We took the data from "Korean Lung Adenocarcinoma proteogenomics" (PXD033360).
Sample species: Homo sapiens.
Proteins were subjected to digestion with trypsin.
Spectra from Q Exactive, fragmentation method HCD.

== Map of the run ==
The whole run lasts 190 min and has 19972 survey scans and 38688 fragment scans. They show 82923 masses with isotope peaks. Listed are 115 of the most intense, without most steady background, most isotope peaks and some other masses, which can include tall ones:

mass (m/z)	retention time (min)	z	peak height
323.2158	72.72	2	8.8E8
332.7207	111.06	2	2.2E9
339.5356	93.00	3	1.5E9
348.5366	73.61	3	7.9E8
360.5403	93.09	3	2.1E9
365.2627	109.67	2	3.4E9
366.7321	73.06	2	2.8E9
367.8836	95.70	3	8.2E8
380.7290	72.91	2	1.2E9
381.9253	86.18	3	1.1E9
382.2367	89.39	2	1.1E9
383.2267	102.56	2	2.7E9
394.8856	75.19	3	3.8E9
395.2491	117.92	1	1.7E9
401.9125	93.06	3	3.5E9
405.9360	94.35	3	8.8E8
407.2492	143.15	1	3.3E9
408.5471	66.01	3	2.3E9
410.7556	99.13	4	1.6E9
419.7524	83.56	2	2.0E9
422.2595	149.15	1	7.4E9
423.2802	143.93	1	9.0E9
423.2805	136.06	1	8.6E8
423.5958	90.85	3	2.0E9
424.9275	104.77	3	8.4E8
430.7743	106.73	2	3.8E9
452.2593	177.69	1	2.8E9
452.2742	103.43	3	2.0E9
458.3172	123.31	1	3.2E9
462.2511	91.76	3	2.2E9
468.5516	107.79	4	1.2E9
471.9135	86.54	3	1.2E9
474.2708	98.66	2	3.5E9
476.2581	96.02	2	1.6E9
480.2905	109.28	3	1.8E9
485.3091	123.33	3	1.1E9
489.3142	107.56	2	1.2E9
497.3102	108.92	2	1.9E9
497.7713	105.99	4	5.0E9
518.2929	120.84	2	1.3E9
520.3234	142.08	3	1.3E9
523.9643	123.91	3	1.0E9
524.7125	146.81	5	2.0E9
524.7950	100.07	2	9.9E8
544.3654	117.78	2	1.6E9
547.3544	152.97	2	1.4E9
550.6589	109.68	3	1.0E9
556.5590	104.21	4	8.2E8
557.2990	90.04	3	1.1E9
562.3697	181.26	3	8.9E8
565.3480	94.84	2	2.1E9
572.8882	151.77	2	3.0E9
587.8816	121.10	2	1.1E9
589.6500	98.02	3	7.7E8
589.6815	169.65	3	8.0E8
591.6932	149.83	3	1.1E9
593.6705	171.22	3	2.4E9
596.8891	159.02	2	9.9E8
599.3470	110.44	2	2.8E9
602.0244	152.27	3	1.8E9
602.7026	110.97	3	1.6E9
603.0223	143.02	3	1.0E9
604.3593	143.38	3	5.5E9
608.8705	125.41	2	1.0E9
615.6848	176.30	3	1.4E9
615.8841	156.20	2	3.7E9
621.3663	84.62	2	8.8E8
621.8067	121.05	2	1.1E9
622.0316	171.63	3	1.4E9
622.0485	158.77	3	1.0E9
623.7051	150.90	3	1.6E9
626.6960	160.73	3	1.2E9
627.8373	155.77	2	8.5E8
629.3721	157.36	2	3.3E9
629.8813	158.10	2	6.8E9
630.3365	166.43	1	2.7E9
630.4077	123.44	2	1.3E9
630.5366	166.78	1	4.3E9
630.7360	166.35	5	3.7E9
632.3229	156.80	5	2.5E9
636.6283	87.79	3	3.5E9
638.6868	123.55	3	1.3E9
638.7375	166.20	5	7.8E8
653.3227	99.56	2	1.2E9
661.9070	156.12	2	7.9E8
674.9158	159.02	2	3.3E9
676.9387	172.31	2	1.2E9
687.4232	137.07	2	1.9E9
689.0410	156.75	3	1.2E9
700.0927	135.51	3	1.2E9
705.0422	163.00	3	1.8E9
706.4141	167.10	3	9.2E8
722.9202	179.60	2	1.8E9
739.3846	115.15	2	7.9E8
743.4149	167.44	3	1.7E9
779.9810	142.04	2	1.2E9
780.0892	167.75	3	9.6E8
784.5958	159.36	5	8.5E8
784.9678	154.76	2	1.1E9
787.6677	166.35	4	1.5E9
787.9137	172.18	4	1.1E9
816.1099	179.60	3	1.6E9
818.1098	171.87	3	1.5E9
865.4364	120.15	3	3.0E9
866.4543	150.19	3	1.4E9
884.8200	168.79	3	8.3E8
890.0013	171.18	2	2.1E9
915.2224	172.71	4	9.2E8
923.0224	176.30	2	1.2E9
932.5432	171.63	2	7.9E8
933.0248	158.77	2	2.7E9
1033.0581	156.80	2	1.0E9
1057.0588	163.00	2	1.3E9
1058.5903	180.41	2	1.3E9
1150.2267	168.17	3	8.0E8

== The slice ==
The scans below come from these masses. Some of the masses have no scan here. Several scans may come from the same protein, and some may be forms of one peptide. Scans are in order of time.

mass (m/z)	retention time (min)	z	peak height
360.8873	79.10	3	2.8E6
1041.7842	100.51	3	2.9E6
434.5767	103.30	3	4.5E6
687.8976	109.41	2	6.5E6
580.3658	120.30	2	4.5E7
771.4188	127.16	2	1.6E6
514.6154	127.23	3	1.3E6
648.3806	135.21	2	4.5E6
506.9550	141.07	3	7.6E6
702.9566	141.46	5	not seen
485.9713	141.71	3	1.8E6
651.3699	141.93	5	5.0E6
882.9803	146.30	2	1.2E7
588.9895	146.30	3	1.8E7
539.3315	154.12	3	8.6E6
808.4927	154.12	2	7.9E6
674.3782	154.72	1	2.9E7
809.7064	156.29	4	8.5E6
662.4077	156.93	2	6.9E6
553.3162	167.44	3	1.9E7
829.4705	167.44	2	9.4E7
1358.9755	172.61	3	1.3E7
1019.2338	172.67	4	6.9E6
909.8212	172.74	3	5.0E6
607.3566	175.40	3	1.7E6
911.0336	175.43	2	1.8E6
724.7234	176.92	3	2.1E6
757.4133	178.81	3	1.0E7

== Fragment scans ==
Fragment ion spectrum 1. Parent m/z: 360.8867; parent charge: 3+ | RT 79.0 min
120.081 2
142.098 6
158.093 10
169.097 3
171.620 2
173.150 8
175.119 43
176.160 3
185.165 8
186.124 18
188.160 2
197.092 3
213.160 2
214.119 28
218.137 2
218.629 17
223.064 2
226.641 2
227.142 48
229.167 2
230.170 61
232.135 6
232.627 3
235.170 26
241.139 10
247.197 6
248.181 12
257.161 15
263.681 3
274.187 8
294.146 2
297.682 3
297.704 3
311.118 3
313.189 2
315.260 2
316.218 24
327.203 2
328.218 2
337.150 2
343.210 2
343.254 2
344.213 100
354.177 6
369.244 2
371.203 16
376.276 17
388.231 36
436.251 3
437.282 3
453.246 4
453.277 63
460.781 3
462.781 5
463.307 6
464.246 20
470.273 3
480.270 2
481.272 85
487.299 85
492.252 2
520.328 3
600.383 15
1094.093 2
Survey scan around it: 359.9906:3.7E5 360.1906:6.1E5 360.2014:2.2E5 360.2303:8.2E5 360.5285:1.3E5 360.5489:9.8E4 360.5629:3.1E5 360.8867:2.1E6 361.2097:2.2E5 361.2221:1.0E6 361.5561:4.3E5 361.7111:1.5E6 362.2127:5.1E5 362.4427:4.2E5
Matched peaks: y1 +R 175.119, y2 +V 274.187, y3 +N 388.231, y4 +V 487.299, y5 +I 600.383, b1 +(tmt)-N 344.213, b2 +H 481.272, b2++ 241.139, b3++ +I 297.682, y1-NH3 158.093, y2-NH3 257.161, y3-NH3 371.203, y4-NH3 470.273, b2-NH3 464.246, b2-H2O++ 232.135, b2-NH3++ 232.627, a1 316.218, a2 453.277, int. IV-CO 185.165, int. VN-CO 186.124, int. IV 213.160, int. VN 214.119, int. VNV 313.189, int. IVN 327.203, tag ion 230.170
Assignment: (tmt)-NHIVNVR
Certainty: confident
Protein: Multimerin-1 (MMRN1, Q13201)

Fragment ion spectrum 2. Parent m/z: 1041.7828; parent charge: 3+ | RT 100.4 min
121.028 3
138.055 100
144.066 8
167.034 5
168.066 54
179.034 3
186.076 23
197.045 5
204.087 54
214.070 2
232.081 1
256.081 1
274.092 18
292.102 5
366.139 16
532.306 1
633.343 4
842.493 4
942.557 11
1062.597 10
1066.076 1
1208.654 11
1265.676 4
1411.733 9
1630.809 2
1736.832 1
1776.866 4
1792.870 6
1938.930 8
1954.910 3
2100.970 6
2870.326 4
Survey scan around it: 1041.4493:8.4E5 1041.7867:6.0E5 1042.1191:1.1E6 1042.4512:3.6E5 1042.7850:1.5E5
Matched peaks: no assignments
Assignment: no confident match

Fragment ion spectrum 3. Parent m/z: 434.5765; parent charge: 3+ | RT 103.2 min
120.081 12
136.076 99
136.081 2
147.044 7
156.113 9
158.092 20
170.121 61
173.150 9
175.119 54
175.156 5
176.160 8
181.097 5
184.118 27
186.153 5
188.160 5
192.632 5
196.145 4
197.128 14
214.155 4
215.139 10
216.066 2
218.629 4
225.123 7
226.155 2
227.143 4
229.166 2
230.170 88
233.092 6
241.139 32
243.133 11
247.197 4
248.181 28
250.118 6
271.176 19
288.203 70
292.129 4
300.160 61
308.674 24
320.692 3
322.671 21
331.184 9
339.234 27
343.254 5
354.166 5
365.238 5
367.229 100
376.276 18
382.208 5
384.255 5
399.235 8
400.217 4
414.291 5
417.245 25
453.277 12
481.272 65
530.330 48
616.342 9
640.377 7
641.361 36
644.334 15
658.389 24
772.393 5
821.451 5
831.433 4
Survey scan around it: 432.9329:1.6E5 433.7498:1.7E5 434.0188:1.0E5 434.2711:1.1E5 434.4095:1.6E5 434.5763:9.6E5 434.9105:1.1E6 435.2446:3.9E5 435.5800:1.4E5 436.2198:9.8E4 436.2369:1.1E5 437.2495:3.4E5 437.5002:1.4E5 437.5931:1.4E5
Matched peaks: y1 +R 175.119, y2 +L 288.203, y3 +E 417.245, y4 +L 530.330, y5 +Q 658.389, y6 +Y 821.451, b1 +(tmt)-H 367.229, b1++ 184.118, b2 +N 481.272, b2++ 241.139, b3 +Y 644.334, b3++ 322.671, b4 +Q 772.393, y1-NH3 158.092, y2-NH3 271.176, y3-H2O 399.235, y3-NH3 400.217, y5-H2O 640.377, y5-NH3 641.361, y5-H2O++ 320.692, a1 339.234, a2 453.277, a3 616.342, int. LE-CO 215.139, int. LE-H2O 225.123, int. LE 243.133, int. YQ 292.129, imm Y 136.076, tag ion 230.170
Assignment: (tmt)-HNYQLELR
Certainty: confident
Protein: HLA class II histocompatibility antigen, DQ beta 1 chain (HLA-DQB1, P01920)

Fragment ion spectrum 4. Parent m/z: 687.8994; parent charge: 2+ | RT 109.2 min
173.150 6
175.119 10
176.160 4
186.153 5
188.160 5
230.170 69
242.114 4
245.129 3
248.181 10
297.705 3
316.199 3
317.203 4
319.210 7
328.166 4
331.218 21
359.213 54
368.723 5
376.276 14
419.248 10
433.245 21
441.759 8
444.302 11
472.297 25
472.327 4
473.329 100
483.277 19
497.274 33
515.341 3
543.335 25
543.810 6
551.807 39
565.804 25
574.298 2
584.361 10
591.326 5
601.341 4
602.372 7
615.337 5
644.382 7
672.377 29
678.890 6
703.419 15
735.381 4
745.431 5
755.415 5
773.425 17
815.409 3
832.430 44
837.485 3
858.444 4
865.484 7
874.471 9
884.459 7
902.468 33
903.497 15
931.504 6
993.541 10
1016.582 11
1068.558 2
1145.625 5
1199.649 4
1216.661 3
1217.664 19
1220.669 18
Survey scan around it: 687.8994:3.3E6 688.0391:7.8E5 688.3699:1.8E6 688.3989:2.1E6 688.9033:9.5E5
Matched peaks: y1 +K(tmt) 376.276, y2 +P 473.329, y3 +E 602.372, y4 +T 703.419, y6 +AE 903.497, y7 +L 1016.582, b1 +(tmt)-E 359.213, b2 +L 472.297, b3 +A 543.335, b4 +E 672.377, b5 +T 773.425, b6 +E 902.468, y3-H2O 584.361, b5-H2O 755.415, b6-H2O 884.459, a1 331.218, a2 444.302, a3 515.341, a4 644.382, a5 745.431, a6 874.471, precursor-H2O++ 678.890, tag ion 230.170
Assignment: (tmt)-ELAETEPK(tmt)
Certainty: confident
Protein: Structural maintenance of chromosomes protein 3 (SMC3, Q9UQE7)

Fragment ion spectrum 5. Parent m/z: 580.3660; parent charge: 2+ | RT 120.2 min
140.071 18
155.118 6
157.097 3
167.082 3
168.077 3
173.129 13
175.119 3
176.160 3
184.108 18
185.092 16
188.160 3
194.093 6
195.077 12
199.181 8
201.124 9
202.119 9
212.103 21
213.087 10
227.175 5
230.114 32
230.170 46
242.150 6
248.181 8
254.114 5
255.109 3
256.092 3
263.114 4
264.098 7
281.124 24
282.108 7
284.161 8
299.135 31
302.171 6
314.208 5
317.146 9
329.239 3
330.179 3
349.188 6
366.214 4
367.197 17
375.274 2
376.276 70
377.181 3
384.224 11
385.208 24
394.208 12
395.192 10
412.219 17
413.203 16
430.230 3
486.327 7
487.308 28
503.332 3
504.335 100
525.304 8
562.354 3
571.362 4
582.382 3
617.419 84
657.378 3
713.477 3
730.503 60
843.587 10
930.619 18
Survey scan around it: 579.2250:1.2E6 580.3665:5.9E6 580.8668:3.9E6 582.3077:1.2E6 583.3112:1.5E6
Matched peaks: y1 +K(tmt) 376.276, y2 +Q 504.335, y3 +I 617.419, y4 +L 730.503, y5 +I 843.587, y6 +S 930.619, b2 +QT 230.114, b3 +S 317.146, b4 +I 430.230, y2-H2O 486.327, y2-NH3 487.308, y4-NH3 713.477, b2-H2O 212.103, b2-NH3 213.087, b3-H2O 299.135, b4-H2O 412.219, b4-NH3 413.203, b5-H2O 525.304, a2 202.119, precursor-H2O++ 571.362, int. SI-CO 173.129, int. IL-CO 199.181, int. SI 201.124, int. IL 227.175, int. IQ 242.150, int. TSI-H2O 284.161, int. TSI 302.171, int. SIL 314.208, tag ion 230.170
Assignment: QTSILIQK(tmt)
Certainty: confident
Protein: Serine protease inhibitor Kazal-type 1 (SPINK1, P00995)

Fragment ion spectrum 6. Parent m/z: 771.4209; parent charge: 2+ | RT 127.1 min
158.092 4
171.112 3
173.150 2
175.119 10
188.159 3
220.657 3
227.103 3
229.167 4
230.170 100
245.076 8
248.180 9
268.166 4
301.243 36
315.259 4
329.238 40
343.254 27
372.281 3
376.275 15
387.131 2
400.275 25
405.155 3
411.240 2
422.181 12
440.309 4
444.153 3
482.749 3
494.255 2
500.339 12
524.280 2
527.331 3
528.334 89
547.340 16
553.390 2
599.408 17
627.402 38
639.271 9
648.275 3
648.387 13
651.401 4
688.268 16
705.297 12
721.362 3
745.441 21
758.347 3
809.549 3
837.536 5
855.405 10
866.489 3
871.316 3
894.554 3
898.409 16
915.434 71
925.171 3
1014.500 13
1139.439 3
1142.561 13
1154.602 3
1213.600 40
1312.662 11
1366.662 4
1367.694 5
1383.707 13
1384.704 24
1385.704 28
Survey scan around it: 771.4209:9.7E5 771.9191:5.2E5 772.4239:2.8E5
Matched peaks: y1 +R 175.119, y3 +C(cam)S 422.181, y5 +PE 648.275, y6 +G 705.297, y8 +PL 915.434, y9 +V 1014.500, y10 +Q 1142.561, y11 +A 1213.600, b1 +(tmt)-V 329.238, b2 +A 400.275, b3 +Q 528.334, b4 +V 627.402, b6 +PL 837.536, b7 +G 894.554, y1-NH3 158.092, y3-NH3 405.155, y6-NH3 688.268, y8-NH3 898.409, a1 301.243, a2 372.281, a3 500.339, a4 599.408, a6 809.549, int. LG 171.112, int. PE 227.103, int. PLG 268.166, int. PEC(cam) 387.131, int. GPEC(cam) 444.153, tag ion 230.170
Assignment: (tmt)-VAQVPLGPEC(cam)SR
Certainty: confident
Protein: Glypican-1 (GPC1, P35052)
Likely co-fragmented peptide: (tmt)-LPPNTNDEVDEDPTGNK(tmt)/3 at m/z 771.73, with y1 376.275, b2 440.309, y3 547.340, y4 648.387, b4 651.401, y5 745.441, b6 866.489

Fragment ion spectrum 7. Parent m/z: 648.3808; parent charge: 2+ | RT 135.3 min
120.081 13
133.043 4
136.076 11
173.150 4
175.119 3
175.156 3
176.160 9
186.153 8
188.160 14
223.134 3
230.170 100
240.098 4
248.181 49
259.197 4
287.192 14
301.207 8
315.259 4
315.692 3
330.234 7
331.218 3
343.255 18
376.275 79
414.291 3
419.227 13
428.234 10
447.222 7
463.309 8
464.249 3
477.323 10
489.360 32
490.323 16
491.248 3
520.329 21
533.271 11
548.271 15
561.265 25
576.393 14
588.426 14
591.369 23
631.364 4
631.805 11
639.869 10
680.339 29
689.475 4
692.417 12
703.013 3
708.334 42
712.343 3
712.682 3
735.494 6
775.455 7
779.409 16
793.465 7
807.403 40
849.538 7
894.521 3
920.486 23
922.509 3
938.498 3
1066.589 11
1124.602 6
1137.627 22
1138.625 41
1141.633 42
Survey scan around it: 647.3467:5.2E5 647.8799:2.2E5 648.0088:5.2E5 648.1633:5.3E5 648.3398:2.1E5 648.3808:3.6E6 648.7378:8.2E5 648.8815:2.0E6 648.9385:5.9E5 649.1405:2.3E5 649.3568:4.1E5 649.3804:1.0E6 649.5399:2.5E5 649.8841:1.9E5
Matched peaks: y1 +K(tmt) 376.275, y2 +L 489.360, y3 +V 588.426, y4 +F 735.494, y5 +N 849.538, b1 +(tmt)-G 287.192, b2 +C(cam) 447.222, b3 +N 561.265, b4 +F 708.334, b5 +V 807.403, b6 +L 920.486, a1 259.197, a2 419.227, a3 533.271, a4 680.339, a5 779.409, precursor-NH3++ 639.869, imm F 120.081, imm C(cam) 133.043, tag ion 230.170
Assignment: (tmt)-GC(cam)NFVLK(tmt)
Certainty: confident
Protein: 4'-phosphopantetheine phosphatase (PANK4, Q9NVE7)

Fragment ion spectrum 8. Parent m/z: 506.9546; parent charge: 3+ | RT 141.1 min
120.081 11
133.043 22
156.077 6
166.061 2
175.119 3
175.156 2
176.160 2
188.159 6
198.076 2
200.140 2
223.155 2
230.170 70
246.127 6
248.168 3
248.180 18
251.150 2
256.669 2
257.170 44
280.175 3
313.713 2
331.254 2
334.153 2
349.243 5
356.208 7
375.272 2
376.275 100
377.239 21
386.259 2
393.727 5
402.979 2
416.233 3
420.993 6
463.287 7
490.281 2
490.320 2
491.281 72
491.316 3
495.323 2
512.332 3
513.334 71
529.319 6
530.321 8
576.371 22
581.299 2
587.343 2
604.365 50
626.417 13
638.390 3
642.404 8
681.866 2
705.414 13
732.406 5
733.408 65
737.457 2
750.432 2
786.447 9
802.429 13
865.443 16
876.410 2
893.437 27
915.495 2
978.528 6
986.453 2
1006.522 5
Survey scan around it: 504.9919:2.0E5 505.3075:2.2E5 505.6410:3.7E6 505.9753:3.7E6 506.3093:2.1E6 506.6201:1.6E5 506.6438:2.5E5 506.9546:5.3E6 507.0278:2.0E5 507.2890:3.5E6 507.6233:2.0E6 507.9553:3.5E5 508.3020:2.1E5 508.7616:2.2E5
Matched peaks: y1 +K(tmt) 376.275, y2 +H 513.334, y2++ 257.170, y3 +L 626.417, y3++ 313.713, y4 +C(cam) 786.447, y4++ 393.727, y5 +E 915.495, b1 +(tmt)-F 377.239, b2 +N 491.281, b3 +L 604.365, b4 +E 733.408, b5 +C(cam) 893.437, b6 +L 1006.522, y2-H2O 495.323, b3-NH3 587.343, b5-NH3 876.410, a1 349.243, a2 463.287, a3 576.371, a4 705.414, a5 865.443, a6 978.528, int. LH-CO 223.155, int. LH 251.150, imm F 120.081, imm C(cam) 133.043, tag ion 230.170
Assignment: (tmt)-FNLEC(cam)LHK(tmt)
Certainty: confident
Protein: Indolethylamine N-methyltransferase (INMT, O95050)

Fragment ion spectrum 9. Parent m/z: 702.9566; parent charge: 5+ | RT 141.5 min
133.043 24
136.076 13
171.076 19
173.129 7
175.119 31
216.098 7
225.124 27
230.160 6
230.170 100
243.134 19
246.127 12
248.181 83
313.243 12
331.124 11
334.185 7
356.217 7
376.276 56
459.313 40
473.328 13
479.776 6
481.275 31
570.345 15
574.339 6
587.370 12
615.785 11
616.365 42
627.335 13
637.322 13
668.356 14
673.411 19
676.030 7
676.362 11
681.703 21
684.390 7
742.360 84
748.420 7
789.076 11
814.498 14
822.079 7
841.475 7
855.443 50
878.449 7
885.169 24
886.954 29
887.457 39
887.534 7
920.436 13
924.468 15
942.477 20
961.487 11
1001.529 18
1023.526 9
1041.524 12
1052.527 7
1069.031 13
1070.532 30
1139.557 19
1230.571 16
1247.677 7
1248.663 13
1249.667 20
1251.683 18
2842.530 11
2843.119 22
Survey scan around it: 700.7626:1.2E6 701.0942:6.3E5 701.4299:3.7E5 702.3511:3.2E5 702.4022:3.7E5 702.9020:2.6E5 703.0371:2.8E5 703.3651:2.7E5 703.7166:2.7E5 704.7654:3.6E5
Matched peaks: y1 +R 175.119, y19+++ 961.487, b3 +(tmt)-FSY 627.335, b4 +D 742.360, b5 +L 855.443, b6 +S 942.477, b7 +Q 1070.532, b8 +C(cam) 1230.571, b6-H2O 924.468, b7-H2O 1052.527, imm C(cam) 133.043, imm Y 136.076, tag ion 230.170
Assignment: (tmt)-FSYDLSQC(cam)INQMK(tmt)EVK(tmt)EQC(cam)EER picked at isotope +2
Certainty: fairly confident
Protein: Golgi membrane protein 1 (GOLM1, Q8NBJ4)

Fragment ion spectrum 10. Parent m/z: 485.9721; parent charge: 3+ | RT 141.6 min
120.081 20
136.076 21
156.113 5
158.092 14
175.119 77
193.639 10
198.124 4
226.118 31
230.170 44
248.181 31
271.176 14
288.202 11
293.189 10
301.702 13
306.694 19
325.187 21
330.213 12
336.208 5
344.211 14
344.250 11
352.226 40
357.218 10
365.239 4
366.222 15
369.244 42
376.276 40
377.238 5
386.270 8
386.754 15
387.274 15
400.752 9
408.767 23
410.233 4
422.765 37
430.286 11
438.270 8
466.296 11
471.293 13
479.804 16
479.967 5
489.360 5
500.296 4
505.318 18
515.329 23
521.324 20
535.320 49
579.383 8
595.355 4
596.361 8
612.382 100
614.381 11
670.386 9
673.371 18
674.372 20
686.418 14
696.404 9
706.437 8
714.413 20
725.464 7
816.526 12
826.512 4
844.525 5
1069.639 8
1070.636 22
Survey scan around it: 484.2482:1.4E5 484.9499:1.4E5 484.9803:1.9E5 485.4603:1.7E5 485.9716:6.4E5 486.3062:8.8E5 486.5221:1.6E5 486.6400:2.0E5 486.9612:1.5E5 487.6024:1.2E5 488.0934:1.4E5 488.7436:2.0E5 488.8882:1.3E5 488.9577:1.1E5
Matched peaks: y1 +R 175.119, y2 +L 288.202, y3 +V 387.274, y4 +Q 515.329, y5 +P 612.382, y5++ 306.694, y6 +I 725.464, y7 +T 826.512, y9 +PF 1070.636, b1 +(tmt)-R 386.270, b1++ 193.639, b4++ +PFT 366.222, b5 +I 844.525, b5++ 422.765, b6++ +P 471.293, b7 +Q 1069.639, b7++ 535.320, y1-NH3 158.092, y2-NH3 271.176, y5-NH3 595.355, b2-NH3 466.296, b4-NH3 714.413, b4-H2O++ 357.218, a5 816.526, precursor-H2O+++ 479.967, int. PQ-CO 198.124, int. PQ 226.118, int. PQV 325.187, int. IPQV 438.270, imm F 120.081, tag ion 230.170
Assignment: (tmt)-RPFTIPQVLR
Certainty: confident
Protein: Activating signal cointegrator 1 complex subunit 2 (ASCC2, Q9H1I8)

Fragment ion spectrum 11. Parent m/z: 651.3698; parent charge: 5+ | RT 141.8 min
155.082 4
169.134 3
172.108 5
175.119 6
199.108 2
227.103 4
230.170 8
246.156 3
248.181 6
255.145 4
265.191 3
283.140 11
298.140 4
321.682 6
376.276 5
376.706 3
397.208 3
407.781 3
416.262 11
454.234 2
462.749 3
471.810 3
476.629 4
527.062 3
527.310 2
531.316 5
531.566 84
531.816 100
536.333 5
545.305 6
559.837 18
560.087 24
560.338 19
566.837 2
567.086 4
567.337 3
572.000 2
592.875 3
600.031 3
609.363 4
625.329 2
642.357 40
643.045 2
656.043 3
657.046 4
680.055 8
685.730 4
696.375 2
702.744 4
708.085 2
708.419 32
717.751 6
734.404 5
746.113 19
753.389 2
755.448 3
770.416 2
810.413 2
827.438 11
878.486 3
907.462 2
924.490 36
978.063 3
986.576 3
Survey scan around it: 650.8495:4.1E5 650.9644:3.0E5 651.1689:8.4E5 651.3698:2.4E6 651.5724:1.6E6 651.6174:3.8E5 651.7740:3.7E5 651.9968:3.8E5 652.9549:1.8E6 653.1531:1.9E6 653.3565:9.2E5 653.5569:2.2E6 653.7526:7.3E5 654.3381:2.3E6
Matched peaks: y1 +R 175.119, y2 +A 246.156, y4 +AV 416.262, y5 +E 545.305, y6 +P 642.357, y6++ 321.682, y7 +Q 770.416, y8 +G 827.438, y9 +P 924.490, y9++ 462.749, b3++ +(tmt)-K(tmt)VQ 407.781, b4++ +Q 471.810, b5++ +E 536.333, b6++ +L 592.875, b8+++ +SR 476.629, b12+++ 609.363, b13++ +E 978.063, y6-NH3 625.329, y7-NH3 753.389, y7-H2O++ 376.706, y8-NH3 810.413, y9-NH3 907.462, y9-NH3++ 454.234, int. PGQ 283.140, int. PEA 298.140, int. PEAV 397.208, tag ion 230.170
Assignment: (tmt)-K(tmt)VQQELSRPGMLEM(ox)LLPGQPEAVAR picked at isotope +1
Certainty: fairly confident
Next best: (tmt)-K(tmt)VQQELSRP(ox)GMLEMLLPGQPEAVAR picked at isotope +1 (doubtful)
Protein: Glutathione synthetase (GSS, P48637)

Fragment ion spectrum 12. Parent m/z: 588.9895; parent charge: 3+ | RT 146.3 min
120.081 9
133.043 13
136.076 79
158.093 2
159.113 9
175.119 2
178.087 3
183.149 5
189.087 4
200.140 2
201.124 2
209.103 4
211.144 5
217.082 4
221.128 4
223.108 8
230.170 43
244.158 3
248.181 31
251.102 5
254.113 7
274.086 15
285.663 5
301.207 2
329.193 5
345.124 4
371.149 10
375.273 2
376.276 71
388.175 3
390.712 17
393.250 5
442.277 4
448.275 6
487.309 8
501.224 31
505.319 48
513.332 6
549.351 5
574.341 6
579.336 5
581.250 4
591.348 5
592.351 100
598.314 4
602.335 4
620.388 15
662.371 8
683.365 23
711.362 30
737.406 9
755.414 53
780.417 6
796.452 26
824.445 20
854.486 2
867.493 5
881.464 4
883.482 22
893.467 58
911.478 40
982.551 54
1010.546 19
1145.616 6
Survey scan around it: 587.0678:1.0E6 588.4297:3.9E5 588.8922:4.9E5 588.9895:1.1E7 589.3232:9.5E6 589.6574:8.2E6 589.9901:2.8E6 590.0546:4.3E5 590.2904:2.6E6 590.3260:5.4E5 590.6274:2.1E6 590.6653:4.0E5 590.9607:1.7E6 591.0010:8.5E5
Matched peaks: y1 +K(tmt) 376.276, y2 +E 505.319, y3 +S 592.351, y4 +Y 755.414, y5 +V 854.486, b2 +(ac)-AC(cam) 274.086, b3 +A 345.124, b4 +R 501.224, b6 +PL 711.362, b7 +I 824.445, b8 +S 911.478, b9 +V 1010.546, y2-H2O 487.309, y2-H2O++ 244.158, y3-H2O 574.341, y4-H2O 737.406, b5-NH3 581.250, b8-H2O 893.467, a6 683.365, a7 796.452, a8 883.482, a9 982.551, int. PL-CO 183.149, int. SE-CO 189.087, int. IS 201.124, int. PL 211.144, int. SE 217.082, int. YS-CO 223.108, int. YS 251.102, int. C(cam)AR 388.175, imm C(cam) 133.043, imm Y 136.076, tag ion 230.170
Assignment: (ac)-AC(cam)ARPLISVYSEK(tmt)
Certainty: confident
Protein: Large ribosomal subunit protein uL4 (RPL4, P36578)

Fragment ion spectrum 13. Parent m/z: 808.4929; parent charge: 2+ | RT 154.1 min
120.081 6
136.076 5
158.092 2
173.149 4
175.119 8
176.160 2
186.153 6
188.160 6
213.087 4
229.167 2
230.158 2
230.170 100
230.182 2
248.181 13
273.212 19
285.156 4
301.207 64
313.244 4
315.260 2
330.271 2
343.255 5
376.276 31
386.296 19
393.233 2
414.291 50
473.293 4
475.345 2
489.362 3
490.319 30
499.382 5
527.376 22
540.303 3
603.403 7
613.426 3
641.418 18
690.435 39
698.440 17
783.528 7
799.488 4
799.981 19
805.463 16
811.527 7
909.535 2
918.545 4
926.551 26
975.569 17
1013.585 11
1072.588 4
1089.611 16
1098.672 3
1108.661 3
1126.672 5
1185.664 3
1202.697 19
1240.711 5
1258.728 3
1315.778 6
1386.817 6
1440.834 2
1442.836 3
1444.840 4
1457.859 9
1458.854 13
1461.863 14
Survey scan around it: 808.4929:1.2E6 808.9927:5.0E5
Matched peaks: y1 +K(tmt) 376.276, y2 +N 490.319, y3 +I 603.403, y4 +S 690.435, y5 +D 805.463, y6 +I 918.545, y7 +G 975.569, y8 +N 1089.611, y9 +L 1202.697, y10 +I 1315.778, b1 +(tmt)-A 301.207, b2 +I 414.291, b3 +L 527.376, b4 +N 641.418, b5 +G 698.440, b6 +I 811.527, b7 +D 926.551, b8 +S 1013.585, b9 +I 1126.672, b10 +N 1240.711, y2-NH3 473.293, y8-NH3 1072.588, y9-NH3 1185.664, b9-H2O 1108.661, a1 273.212, a2 386.296, a3 499.382, a4 613.426, a6 783.528, a9 1098.672, precursor-H2O++ 799.488, precursor-NH3++ 799.981, int. LNG 285.156, tag ion 230.170
Assignment: (tmt)-AILNGIDSINK(tmt)
Certainty: confident
Protein: Structural maintenance of chromosomes protein 3 (SMC3, Q9UQE7)

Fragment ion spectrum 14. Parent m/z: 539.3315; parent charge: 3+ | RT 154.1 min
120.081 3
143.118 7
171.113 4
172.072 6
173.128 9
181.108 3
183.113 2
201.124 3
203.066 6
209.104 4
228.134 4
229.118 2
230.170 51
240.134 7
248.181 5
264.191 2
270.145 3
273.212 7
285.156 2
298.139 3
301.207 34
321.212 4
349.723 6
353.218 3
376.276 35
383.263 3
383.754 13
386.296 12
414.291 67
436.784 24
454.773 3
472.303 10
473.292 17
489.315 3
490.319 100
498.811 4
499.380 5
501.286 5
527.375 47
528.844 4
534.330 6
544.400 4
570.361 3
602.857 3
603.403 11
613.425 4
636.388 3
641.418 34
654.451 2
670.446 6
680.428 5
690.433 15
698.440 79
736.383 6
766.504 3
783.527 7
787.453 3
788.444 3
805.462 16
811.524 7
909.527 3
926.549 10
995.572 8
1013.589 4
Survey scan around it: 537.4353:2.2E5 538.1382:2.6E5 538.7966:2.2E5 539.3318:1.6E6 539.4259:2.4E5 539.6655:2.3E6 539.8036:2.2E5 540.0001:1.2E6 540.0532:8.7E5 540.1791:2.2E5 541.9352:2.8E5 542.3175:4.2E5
The same neutral mass as scan 13, in a different charge state and at about the same time. Recurring here: scan 13's b6, b7, b8, y1, y2, y3, y4 and y5.
Matched peaks: y1 +K(tmt) 376.276, y2 +N 490.319, y3 +I 603.403, y4 +S 690.433, y5 +D 805.462, b1 +(tmt)-A 301.207, b2 +I 414.291, b3 +L 527.375, b4 +N 641.418, b5 +G 698.440, b6 +I 811.524, b7 +D 926.549, b8 +S 1013.589, y2-NH3 473.292, y5-H2O 787.453, b5-H2O 680.428, b7-NH3 909.527, b8-H2O 995.572, a1 273.212, a2 386.296, a3 499.380, a4 613.425, a5 670.446, a6 783.527, int. GI-CO 143.118, int. GI 171.113, int. NG 172.072, int. SI-CO 173.128, int. SI-H2O 183.113, int. SI 201.124, int. DS 203.066, int. LN 228.134, int. ID 229.118, int. LNG 285.156, tag ion 230.170
Assignment: (tmt)-AILNGIDSINK(tmt)
Certainty: confident
Protein: Structural maintenance of chromosomes protein 3 (SMC3, Q9UQE7)

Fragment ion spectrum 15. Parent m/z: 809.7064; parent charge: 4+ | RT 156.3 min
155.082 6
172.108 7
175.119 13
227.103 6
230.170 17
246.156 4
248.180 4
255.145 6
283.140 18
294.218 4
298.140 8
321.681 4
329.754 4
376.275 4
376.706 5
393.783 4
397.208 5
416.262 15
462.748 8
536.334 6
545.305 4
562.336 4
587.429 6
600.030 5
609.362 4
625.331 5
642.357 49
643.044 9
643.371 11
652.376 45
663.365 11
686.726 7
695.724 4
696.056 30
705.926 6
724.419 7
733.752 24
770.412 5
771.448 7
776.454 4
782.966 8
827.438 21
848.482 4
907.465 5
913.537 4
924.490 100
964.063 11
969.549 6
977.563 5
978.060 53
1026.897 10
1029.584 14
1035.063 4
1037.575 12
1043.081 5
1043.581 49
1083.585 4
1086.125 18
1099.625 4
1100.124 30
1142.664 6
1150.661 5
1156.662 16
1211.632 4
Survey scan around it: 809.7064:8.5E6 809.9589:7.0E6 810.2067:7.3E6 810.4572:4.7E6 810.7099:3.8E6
Matched peaks: y1 +R 175.119, y2 +A 246.156, y4 +AV 416.262, y5 +E 545.305, y6 +P 642.357, y6++ 321.681, y7 +Q 770.412, y8 +G 827.438, y9 +P 924.490, y9++ 462.748, y10 +L 1037.575, y11 +L 1150.661, y22++ 1211.632, b1 +(tmt)-K(tmt) 587.429, b1++ 294.218, b5++ 536.334, b12++ 913.537, b12+++ 609.362, b13++ +E 978.060, b13+++ 652.376, b14++ +M 1043.581, b14+++ 696.056, b15++ +L 1100.124, b15+++ 733.752, b16++ +L 1156.662, b16+++ 771.448, y6-NH3 625.331, y7-H2O++ 376.706, y9-NH3 907.465, b8-NH3++ 705.926, b10-NH3++ 782.966, b11-NH3++ 848.482, b13-NH3++ 969.549, b14-NH3++ 1035.063, int. PG 155.082, int. PE 227.103, int. PGQ 283.140, int. PEA 298.140, int. PEAV 397.208, tag ion 230.170
Assignment: (tmt)-K(tmt)VQQELSRPGMLEMLLPGQPEAVAR
Certainty: confident
Protein: Glutathione synthetase (GSS, P48637)

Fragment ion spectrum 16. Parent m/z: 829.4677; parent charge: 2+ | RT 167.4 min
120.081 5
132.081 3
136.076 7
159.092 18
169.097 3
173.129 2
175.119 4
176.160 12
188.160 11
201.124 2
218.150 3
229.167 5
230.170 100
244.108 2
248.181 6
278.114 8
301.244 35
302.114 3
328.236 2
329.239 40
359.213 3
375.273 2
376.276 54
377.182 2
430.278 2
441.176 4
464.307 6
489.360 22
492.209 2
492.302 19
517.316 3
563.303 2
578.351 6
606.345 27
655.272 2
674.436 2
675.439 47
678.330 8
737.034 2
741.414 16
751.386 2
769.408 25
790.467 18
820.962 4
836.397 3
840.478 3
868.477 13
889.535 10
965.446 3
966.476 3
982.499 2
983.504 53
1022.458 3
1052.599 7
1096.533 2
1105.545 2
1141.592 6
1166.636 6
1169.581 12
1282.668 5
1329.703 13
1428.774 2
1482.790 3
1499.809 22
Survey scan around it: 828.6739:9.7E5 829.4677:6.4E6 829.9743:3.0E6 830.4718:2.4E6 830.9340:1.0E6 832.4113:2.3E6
Matched peaks: y1 +K(tmt) 376.276, y2 +I 489.360, y3 +W 675.439, y4 +D 790.467, y5 +V 889.535, y6 +Y 1052.599, y7 +N 1166.636, y8 +Y 1329.703, b1 +(tmt)-V 329.239, b2 +Y 492.302, b3 +N 606.345, b4 +Y 769.408, b5 +V 868.477, b6 +D 983.504, b7 +W 1169.581, b8 +I 1282.668, b6-NH3 966.476, a1 301.244, a2 464.307, a3 578.351, a4 741.414, a5 840.478, a7 1141.592, precursor-NH3++ 820.962, int. YN 278.114, int. DW 302.114, int. NYV 377.182, int. YNY 441.176, int. NYVD 492.209, imm Y 136.076, imm W 159.092, tag ion 230.170
Assignment: (tmt)-VYNYVDWIK(tmt)
Certainty: confident
Protein: Trypsin-2 (PRSS2, P07478) (or a close relative)

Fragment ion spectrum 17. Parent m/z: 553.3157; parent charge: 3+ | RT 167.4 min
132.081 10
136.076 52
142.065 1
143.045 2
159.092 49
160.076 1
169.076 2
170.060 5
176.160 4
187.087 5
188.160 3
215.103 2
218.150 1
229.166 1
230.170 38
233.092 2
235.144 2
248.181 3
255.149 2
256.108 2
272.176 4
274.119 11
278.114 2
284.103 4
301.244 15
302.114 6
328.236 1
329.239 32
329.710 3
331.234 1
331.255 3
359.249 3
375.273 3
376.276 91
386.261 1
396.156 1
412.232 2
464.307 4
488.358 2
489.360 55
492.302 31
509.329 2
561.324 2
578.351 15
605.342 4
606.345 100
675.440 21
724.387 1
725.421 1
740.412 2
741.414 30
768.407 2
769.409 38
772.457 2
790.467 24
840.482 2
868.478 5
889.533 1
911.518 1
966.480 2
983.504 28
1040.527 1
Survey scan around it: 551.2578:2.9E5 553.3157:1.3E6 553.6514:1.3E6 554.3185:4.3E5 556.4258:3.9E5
The same neutral mass as scan 16, at another charge and at about the same time. The peaks in common include scan 16's b4, b5, b6, y1, y2, y3, y4 and y5.
Matched peaks: y1 +K(tmt) 376.276, y2 +I 489.360, y3 +W 675.440, y4 +D 790.467, y5 +V 889.533, b1 +(tmt)-V 329.239, b2 +Y 492.302, b3 +N 606.345, b4 +Y 769.409, b5 +V 868.478, b6 +D 983.504, y1-NH3 359.249, y3-NH3++ 329.710, y4-H2O 772.457, b6-NH3 966.480, a1 301.244, a2 464.307, a3 578.351, a4 741.414, a5 840.482, int. VD 215.103, int. DW-CO 274.119, int. YN 278.114, int. DW 302.114, imm Y 136.076, imm W 159.092, tag ion 230.170
Assignment: (tmt)-VYNYVDWIK(tmt)
Certainty: confident
Protein: Trypsin-2 (PRSS2, P07478) (or a close relative)

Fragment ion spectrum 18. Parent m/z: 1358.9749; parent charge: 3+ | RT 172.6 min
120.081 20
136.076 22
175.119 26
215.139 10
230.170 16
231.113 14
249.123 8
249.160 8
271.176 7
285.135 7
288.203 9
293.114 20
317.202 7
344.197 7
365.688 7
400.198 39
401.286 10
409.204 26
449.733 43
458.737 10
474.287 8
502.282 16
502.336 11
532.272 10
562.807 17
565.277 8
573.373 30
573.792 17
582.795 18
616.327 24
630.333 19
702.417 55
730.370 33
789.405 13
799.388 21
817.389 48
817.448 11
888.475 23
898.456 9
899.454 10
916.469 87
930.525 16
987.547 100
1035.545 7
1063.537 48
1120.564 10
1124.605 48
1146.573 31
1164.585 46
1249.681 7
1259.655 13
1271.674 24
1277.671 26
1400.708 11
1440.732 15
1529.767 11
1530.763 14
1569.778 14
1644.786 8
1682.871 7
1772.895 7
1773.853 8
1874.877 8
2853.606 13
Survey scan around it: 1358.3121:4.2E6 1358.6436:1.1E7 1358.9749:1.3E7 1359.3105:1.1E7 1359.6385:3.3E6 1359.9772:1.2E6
Matched peaks: y1 +R 175.119, y2 +L 288.203, y3 +L 401.286, y4 +T 502.336, y5 +A 573.373, y6 +E 702.417, y7 +D 817.448, y8 +L 930.525, y9 +G 987.547, y10 +H 1124.605, y10++ 562.807, y11 +F 1271.674, y12 +E 1400.708, y13 +E 1529.767, y14 +D 1644.786, y16 +TE 1874.877, b1 +(tmt)-S 317.202, b3 +GQ 502.282, b4 +N 616.327, b5 +N 730.370, b7 +SV 916.469, b8 +F 1063.537, b9 +T 1164.585, b10 +L 1277.671, b11 +Y 1440.732, b12 +E 1569.778, b13 +L 1682.871, y2-NH3 271.176, b6-H2O 799.388, b7-H2O 898.456, b9-H2O 1146.573, b10-H2O 1259.655, a3 474.287, a7 888.475, a8 1035.545, a10 1249.681, int. TL 215.139, int. FT-H2O 231.113, int. FT 249.123, int. FH 285.135, int. YE 293.114, imm F 120.081, imm Y 136.076, tag ion 230.170, b7-H2O M+1 899.454, y13 M+1 1530.763
Assignment: (tmt)-SGQNNSVFTLYELTNGEDTEDEEFHGLDEATLLR picked at isotope +2
Certainty: leaning
Next best: (tmt)-SGQNNSVFTLYELTN(deam)GEDTEDEEFHGLDEATLLR picked at isotope +1 (doubtful)
Protein: Vacuolar protein-sorting-associated protein 25 (VPS25, Q9BRG1)

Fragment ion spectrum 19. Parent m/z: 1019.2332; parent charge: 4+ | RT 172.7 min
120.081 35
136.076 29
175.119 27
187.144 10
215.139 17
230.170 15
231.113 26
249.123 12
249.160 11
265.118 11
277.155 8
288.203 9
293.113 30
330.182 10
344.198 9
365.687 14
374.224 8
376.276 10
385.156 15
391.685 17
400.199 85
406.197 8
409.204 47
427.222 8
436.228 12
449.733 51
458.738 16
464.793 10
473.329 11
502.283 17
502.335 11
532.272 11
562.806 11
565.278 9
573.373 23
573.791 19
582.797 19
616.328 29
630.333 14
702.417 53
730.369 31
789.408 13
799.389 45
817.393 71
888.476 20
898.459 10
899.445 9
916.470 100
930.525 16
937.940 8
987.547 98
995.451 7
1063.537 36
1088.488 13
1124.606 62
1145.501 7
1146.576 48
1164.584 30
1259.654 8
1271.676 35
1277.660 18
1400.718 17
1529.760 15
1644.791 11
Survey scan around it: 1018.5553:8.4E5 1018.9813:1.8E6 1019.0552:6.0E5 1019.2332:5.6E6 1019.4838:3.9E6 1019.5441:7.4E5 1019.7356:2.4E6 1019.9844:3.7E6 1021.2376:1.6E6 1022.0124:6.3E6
Matched peaks: y1 +R 175.119, y2 +L 288.203, y4 +TL 502.335, y5 +A 573.373, y6 +E 702.417, y8 +LD 930.525, y9 +G 987.547, y10 +H 1124.606, y10++ 562.806, y11 +F 1271.676, y12 +E 1400.718, y13 +E 1529.760, y14 +D 1644.791, y16++ +TE 937.940, y17++ +D 995.451, y19++ +GE 1088.488, y20++ +N 1145.501, b2 +(tmt)-SG 374.224, b3 +Q 502.283, b4 +N 616.328, b5 +N 730.369, b6 +S 817.393, b7 +V 916.470, b8 +F 1063.537, b9 +T 1164.584, b10 +L 1277.660, b6-H2O 799.389, b7-H2O 898.459, b7-NH3 899.445, b9-H2O 1146.576, b10-H2O 1259.654, a6 789.408, a7 888.476, int. TL-CO 187.144, int. TL 215.139, int. FT-H2O 231.113, int. FT 249.123, int. LY-CO 249.160, int. YE-CO 265.118, int. LY 277.155, int. YE 293.113, int. LYE 406.197, imm F 120.081, imm Y 136.076, tag ion 230.170
Assignment: (tmt)-SGQNNSVFTLYELTNGEDTEDEEFHGLDEATLLR picked at isotope +1
Certainty: fairly confident
Next best: (tmt)-SGQNNSVFTLYELTN(deam)GEDTEDEEFHGLDEATLLR (doubtful)
Protein: Vacuolar protein-sorting-associated protein 25 (VPS25, Q9BRG1)

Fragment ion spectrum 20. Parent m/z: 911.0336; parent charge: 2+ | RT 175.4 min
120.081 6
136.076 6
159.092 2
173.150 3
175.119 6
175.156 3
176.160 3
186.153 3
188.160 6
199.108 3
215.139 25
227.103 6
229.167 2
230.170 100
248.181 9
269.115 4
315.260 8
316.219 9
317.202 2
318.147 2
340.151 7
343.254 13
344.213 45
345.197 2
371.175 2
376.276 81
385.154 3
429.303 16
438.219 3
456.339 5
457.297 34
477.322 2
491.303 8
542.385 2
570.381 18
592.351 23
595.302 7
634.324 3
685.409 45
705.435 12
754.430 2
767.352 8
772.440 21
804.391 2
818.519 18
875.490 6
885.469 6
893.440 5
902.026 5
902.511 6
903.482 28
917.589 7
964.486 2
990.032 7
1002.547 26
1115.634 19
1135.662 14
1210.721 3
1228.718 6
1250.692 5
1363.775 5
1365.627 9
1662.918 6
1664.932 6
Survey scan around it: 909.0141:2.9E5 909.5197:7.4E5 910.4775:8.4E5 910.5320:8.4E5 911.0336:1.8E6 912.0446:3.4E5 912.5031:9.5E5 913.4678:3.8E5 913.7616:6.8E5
Matched peaks: y1 +K(tmt) 376.276, y2 +D 491.303, y3 +T 592.351, y4 +I 705.435, y5 +L 818.519, y6 +V 917.589, y8 +SM 1135.662, y9 +D 1250.692, y10 +L 1363.775, b1 +(tmt)-N 344.213, b2 +L 457.297, b3 +L 570.381, b4 +D 685.409, b5 +S 772.440, b6 +M 903.482, b7 +V 1002.547, b8 +L 1115.634, b9 +I 1228.718, b5-H2O 754.430, b6-H2O 885.469, a1 316.219, a2 429.303, a3 542.385, a6 875.490, precursor-NH3++ 902.026, int. IT 215.139, int. SMV 318.147, tag ion 230.170
Assignment: (tmt)-NLLDSMVLITDK(tmt) picked at isotope +1
Certainty: confident
Protein: Glypican-1 (GPC1, P35052)

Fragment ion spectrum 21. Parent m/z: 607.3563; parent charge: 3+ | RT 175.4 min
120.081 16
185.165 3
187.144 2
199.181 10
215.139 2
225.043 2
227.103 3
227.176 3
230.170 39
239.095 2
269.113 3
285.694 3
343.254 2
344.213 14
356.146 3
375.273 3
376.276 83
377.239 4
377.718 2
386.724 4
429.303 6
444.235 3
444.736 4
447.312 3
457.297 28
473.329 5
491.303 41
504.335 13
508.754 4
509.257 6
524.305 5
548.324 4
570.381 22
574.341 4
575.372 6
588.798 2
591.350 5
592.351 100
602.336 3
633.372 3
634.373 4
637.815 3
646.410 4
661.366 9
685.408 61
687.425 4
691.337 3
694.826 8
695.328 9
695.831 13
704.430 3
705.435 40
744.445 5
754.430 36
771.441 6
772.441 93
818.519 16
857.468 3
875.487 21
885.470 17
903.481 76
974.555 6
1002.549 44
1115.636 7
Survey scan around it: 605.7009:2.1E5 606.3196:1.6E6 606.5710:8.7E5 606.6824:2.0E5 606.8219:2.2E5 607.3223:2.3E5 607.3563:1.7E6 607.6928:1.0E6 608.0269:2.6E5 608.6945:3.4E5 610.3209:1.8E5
Matched peaks: y1 +K(tmt) 376.276, y2 +D 491.303, y3 +T 592.351, y4 +I 705.435, y5 +L 818.519, b1 +(tmt)-N 344.213, b2 +L 457.297, b3 +L 570.381, b4 +D 685.408, b5 +S 772.441, b6 +M 903.481, b7 +V 1002.549, b8 +L 1115.636, y3-H2O 574.341, y4-H2O 687.425, b5-H2O 754.430, b6-H2O 885.470, a2 429.303, a5 744.445, a6 875.487, a7 974.555, int. IT-CO 187.144, int. LL-CO 199.181, int. IT 215.139, int. LL 227.176, tag ion 230.170
Assignment: (tmt)-NLLDSMVLITDK(tmt)
Certainty: confident
Protein: Glypican-1 (GPC1, P35052)

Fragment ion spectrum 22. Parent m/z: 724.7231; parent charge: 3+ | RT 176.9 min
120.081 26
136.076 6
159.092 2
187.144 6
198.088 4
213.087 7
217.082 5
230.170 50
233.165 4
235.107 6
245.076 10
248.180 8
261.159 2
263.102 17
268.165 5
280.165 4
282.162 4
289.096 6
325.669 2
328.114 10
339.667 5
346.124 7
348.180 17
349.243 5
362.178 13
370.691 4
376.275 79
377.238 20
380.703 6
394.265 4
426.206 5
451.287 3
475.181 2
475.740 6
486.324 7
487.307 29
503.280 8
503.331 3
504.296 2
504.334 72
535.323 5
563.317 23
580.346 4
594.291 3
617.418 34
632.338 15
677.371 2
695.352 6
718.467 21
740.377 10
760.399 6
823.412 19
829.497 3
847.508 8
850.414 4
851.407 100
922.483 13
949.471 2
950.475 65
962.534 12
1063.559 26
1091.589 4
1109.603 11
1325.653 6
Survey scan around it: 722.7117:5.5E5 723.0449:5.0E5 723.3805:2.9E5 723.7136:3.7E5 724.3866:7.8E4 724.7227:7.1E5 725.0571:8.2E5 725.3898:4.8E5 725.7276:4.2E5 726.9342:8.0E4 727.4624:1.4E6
Matched peaks: y1 +K(tmt) 376.275, y2 +Q 504.334, y3 +L 617.418, y4 +T 718.467, y5 +E 847.508, y6 +D 962.534, y7 +F 1109.603, b1 +(tmt)-F 377.238, b2 +W 563.317, b4 +C(cam)Q 851.407, b5 +V 950.475, b6 +I 1063.559, b8 +FD 1325.653, y2-H2O 486.324, y2-NH3 487.307, y5-H2O 829.497, y7-H2O 1091.589, a1 349.243, a2 535.323, a3 695.352, a4 823.412, a5 922.483, int. DE-CO 217.082, int. IF-CO 233.165, int. FD-CO 235.107, int. DE 245.076, int. IF 261.159, int. FD 263.102, int. C(cam)Q 289.096, int. DET-H2O 328.114, int. DET 346.124, imm F 120.081, imm W 159.092, tag ion 230.170
Assignment: (tmt)-FWC(cam)QVIFDETLQK(tmt)
Certainty: confident
Protein: Activating signal cointegrator 1 complex subunit 2 (ASCC2, Q9H1I8)

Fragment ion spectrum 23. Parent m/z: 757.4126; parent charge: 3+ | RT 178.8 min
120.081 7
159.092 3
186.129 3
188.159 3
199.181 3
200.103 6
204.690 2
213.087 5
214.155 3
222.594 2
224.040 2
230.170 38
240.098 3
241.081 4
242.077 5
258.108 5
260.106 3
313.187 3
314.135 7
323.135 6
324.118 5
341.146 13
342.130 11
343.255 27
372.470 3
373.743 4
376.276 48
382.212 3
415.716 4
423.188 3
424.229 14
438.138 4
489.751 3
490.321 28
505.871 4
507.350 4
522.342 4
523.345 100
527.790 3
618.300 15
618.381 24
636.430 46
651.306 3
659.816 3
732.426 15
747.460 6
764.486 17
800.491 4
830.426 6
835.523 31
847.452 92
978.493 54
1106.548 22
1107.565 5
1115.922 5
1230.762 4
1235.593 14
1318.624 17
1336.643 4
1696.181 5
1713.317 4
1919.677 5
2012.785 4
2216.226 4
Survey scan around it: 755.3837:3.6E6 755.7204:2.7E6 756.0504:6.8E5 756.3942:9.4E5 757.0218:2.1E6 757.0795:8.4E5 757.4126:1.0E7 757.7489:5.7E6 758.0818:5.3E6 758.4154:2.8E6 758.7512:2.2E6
Matched peaks: y1 +K(tmt) 376.276, y2 +F 523.345, y3 +L 636.430, y4 +Q 764.486, y5 +A 835.523, b1 +(tmt)-I 343.255, b2 +F 490.321, b3 +Q 618.381, b4 +N 732.426, b5 +D 847.452, b6 +M 978.493, b7 +Q 1106.548, b8 +E 1235.593, b9 +T 1336.643, y4-NH3 747.460, b5-NH3 830.426, b9-H2O 1318.624, int. AQ 200.103, int. QE-H2O 240.098, int. QE 258.108, int. MQ 260.106, int. AQL 313.187, imm F 120.081, tag ion 230.170
Assignment: (tmt)-IFQNDMQETVAQLFK(tmt)
Certainty: confident
Protein: Multimerin-1 (MMRN1, Q13201)

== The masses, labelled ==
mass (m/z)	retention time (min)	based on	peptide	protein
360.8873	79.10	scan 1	(tmt)-NHIVNVR	MMRN1
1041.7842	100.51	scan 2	unlabelled	-
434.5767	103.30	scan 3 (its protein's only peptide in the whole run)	(tmt)-HNYQLELR	HLA-DQB1 (rests on one peptide)
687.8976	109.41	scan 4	(tmt)-ELAETEPK(tmt)	SMC3
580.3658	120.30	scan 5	QTSILIQK(tmt)	SPINK1
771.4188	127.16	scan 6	(tmt)-VAQVPLGPEC(cam)SR	GPC1
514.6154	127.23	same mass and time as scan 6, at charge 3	(tmt)-VAQVPLGPEC(cam)SR	GPC1
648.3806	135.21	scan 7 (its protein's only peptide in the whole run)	(tmt)-GC(cam)NFVLK(tmt)	PANK4 (rests on one peptide)
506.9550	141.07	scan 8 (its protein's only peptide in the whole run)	(tmt)-FNLEC(cam)LHK(tmt)	INMT (rests on one peptide)
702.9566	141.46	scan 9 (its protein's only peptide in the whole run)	(tmt)-FSYDLSQC(cam)INQMK(tmt)EVK(tmt)EQC(cam)EER picked at isotope +2	GOLM1 (rests on one peptide)
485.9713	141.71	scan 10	(tmt)-RPFTIPQVLR	ASCC2
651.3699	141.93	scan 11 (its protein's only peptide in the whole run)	(tmt)-K(tmt)VQQELSRPGMLEM(ox)LLPGQPEAVAR picked at isotope +1 (site uncertain)	GSS (rests on one peptide)
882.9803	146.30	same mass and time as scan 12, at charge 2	(ac)-AC(cam)ARPLISVYSEK(tmt)	RPL4
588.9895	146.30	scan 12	(ac)-AC(cam)ARPLISVYSEK(tmt)	RPL4
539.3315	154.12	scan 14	(tmt)-AILNGIDSINK(tmt)	SMC3
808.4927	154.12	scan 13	(tmt)-AILNGIDSINK(tmt)	SMC3
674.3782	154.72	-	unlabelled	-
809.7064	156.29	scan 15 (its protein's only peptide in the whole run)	(tmt)-K(tmt)VQQELSRPGMLEMLLPGQPEAVAR	GSS (rests on one peptide)
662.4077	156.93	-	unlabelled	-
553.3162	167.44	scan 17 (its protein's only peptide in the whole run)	(tmt)-VYNYVDWIK(tmt)	PRSS2 (or a close relative) (rests on one peptide)
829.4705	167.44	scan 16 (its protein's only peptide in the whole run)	(tmt)-VYNYVDWIK(tmt)	PRSS2 (or a close relative) (rests on one peptide)
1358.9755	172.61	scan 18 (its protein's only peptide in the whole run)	(tmt)-SGQNNSVFTLYELTNGEDTEDEEFHGLDEATLLR picked at isotope +2 (uncertain)	VPS25 (rests on one peptide)
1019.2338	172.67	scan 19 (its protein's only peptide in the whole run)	(tmt)-SGQNNSVFTLYELTNGEDTEDEEFHGLDEATLLR picked at isotope +1	VPS25 (rests on one peptide)
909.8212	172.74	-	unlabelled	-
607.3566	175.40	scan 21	(tmt)-NLLDSMVLITDK(tmt)	GPC1
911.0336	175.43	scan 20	(tmt)-NLLDSMVLITDK(tmt) picked at isotope +1	GPC1
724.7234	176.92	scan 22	(tmt)-FWC(cam)QVIFDETLQK(tmt)	ASCC2
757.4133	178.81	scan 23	(tmt)-IFQNDMQETVAQLFK(tmt)	MMRN1

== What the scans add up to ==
- Scans 1 and 23: 2 peptides of Multimerin-1 (MMRN1, Q13201). These scans cover residues 397-411 and 461-467 of its 1228 residues.
- Scans 4, 13 and 14: 2 peptides of Structural maintenance of chromosomes protein 3 (SMC3, Q9UQE7). These scans cover residues 343-350 and 504-514 of its 1217 residues.
- Scans 6, 20 and 21: 2 peptides of Glypican-1 (GPC1, P35052). These scans cover residues 237-248 and 292-303 of its 558 residues.
- Scans 10 and 22: 2 peptides of Activating signal cointegrator 1 complex subunit 2 (ASCC2, Q9H1I8). These scans cover residues 77-89 and 640-649 of its 757 residues.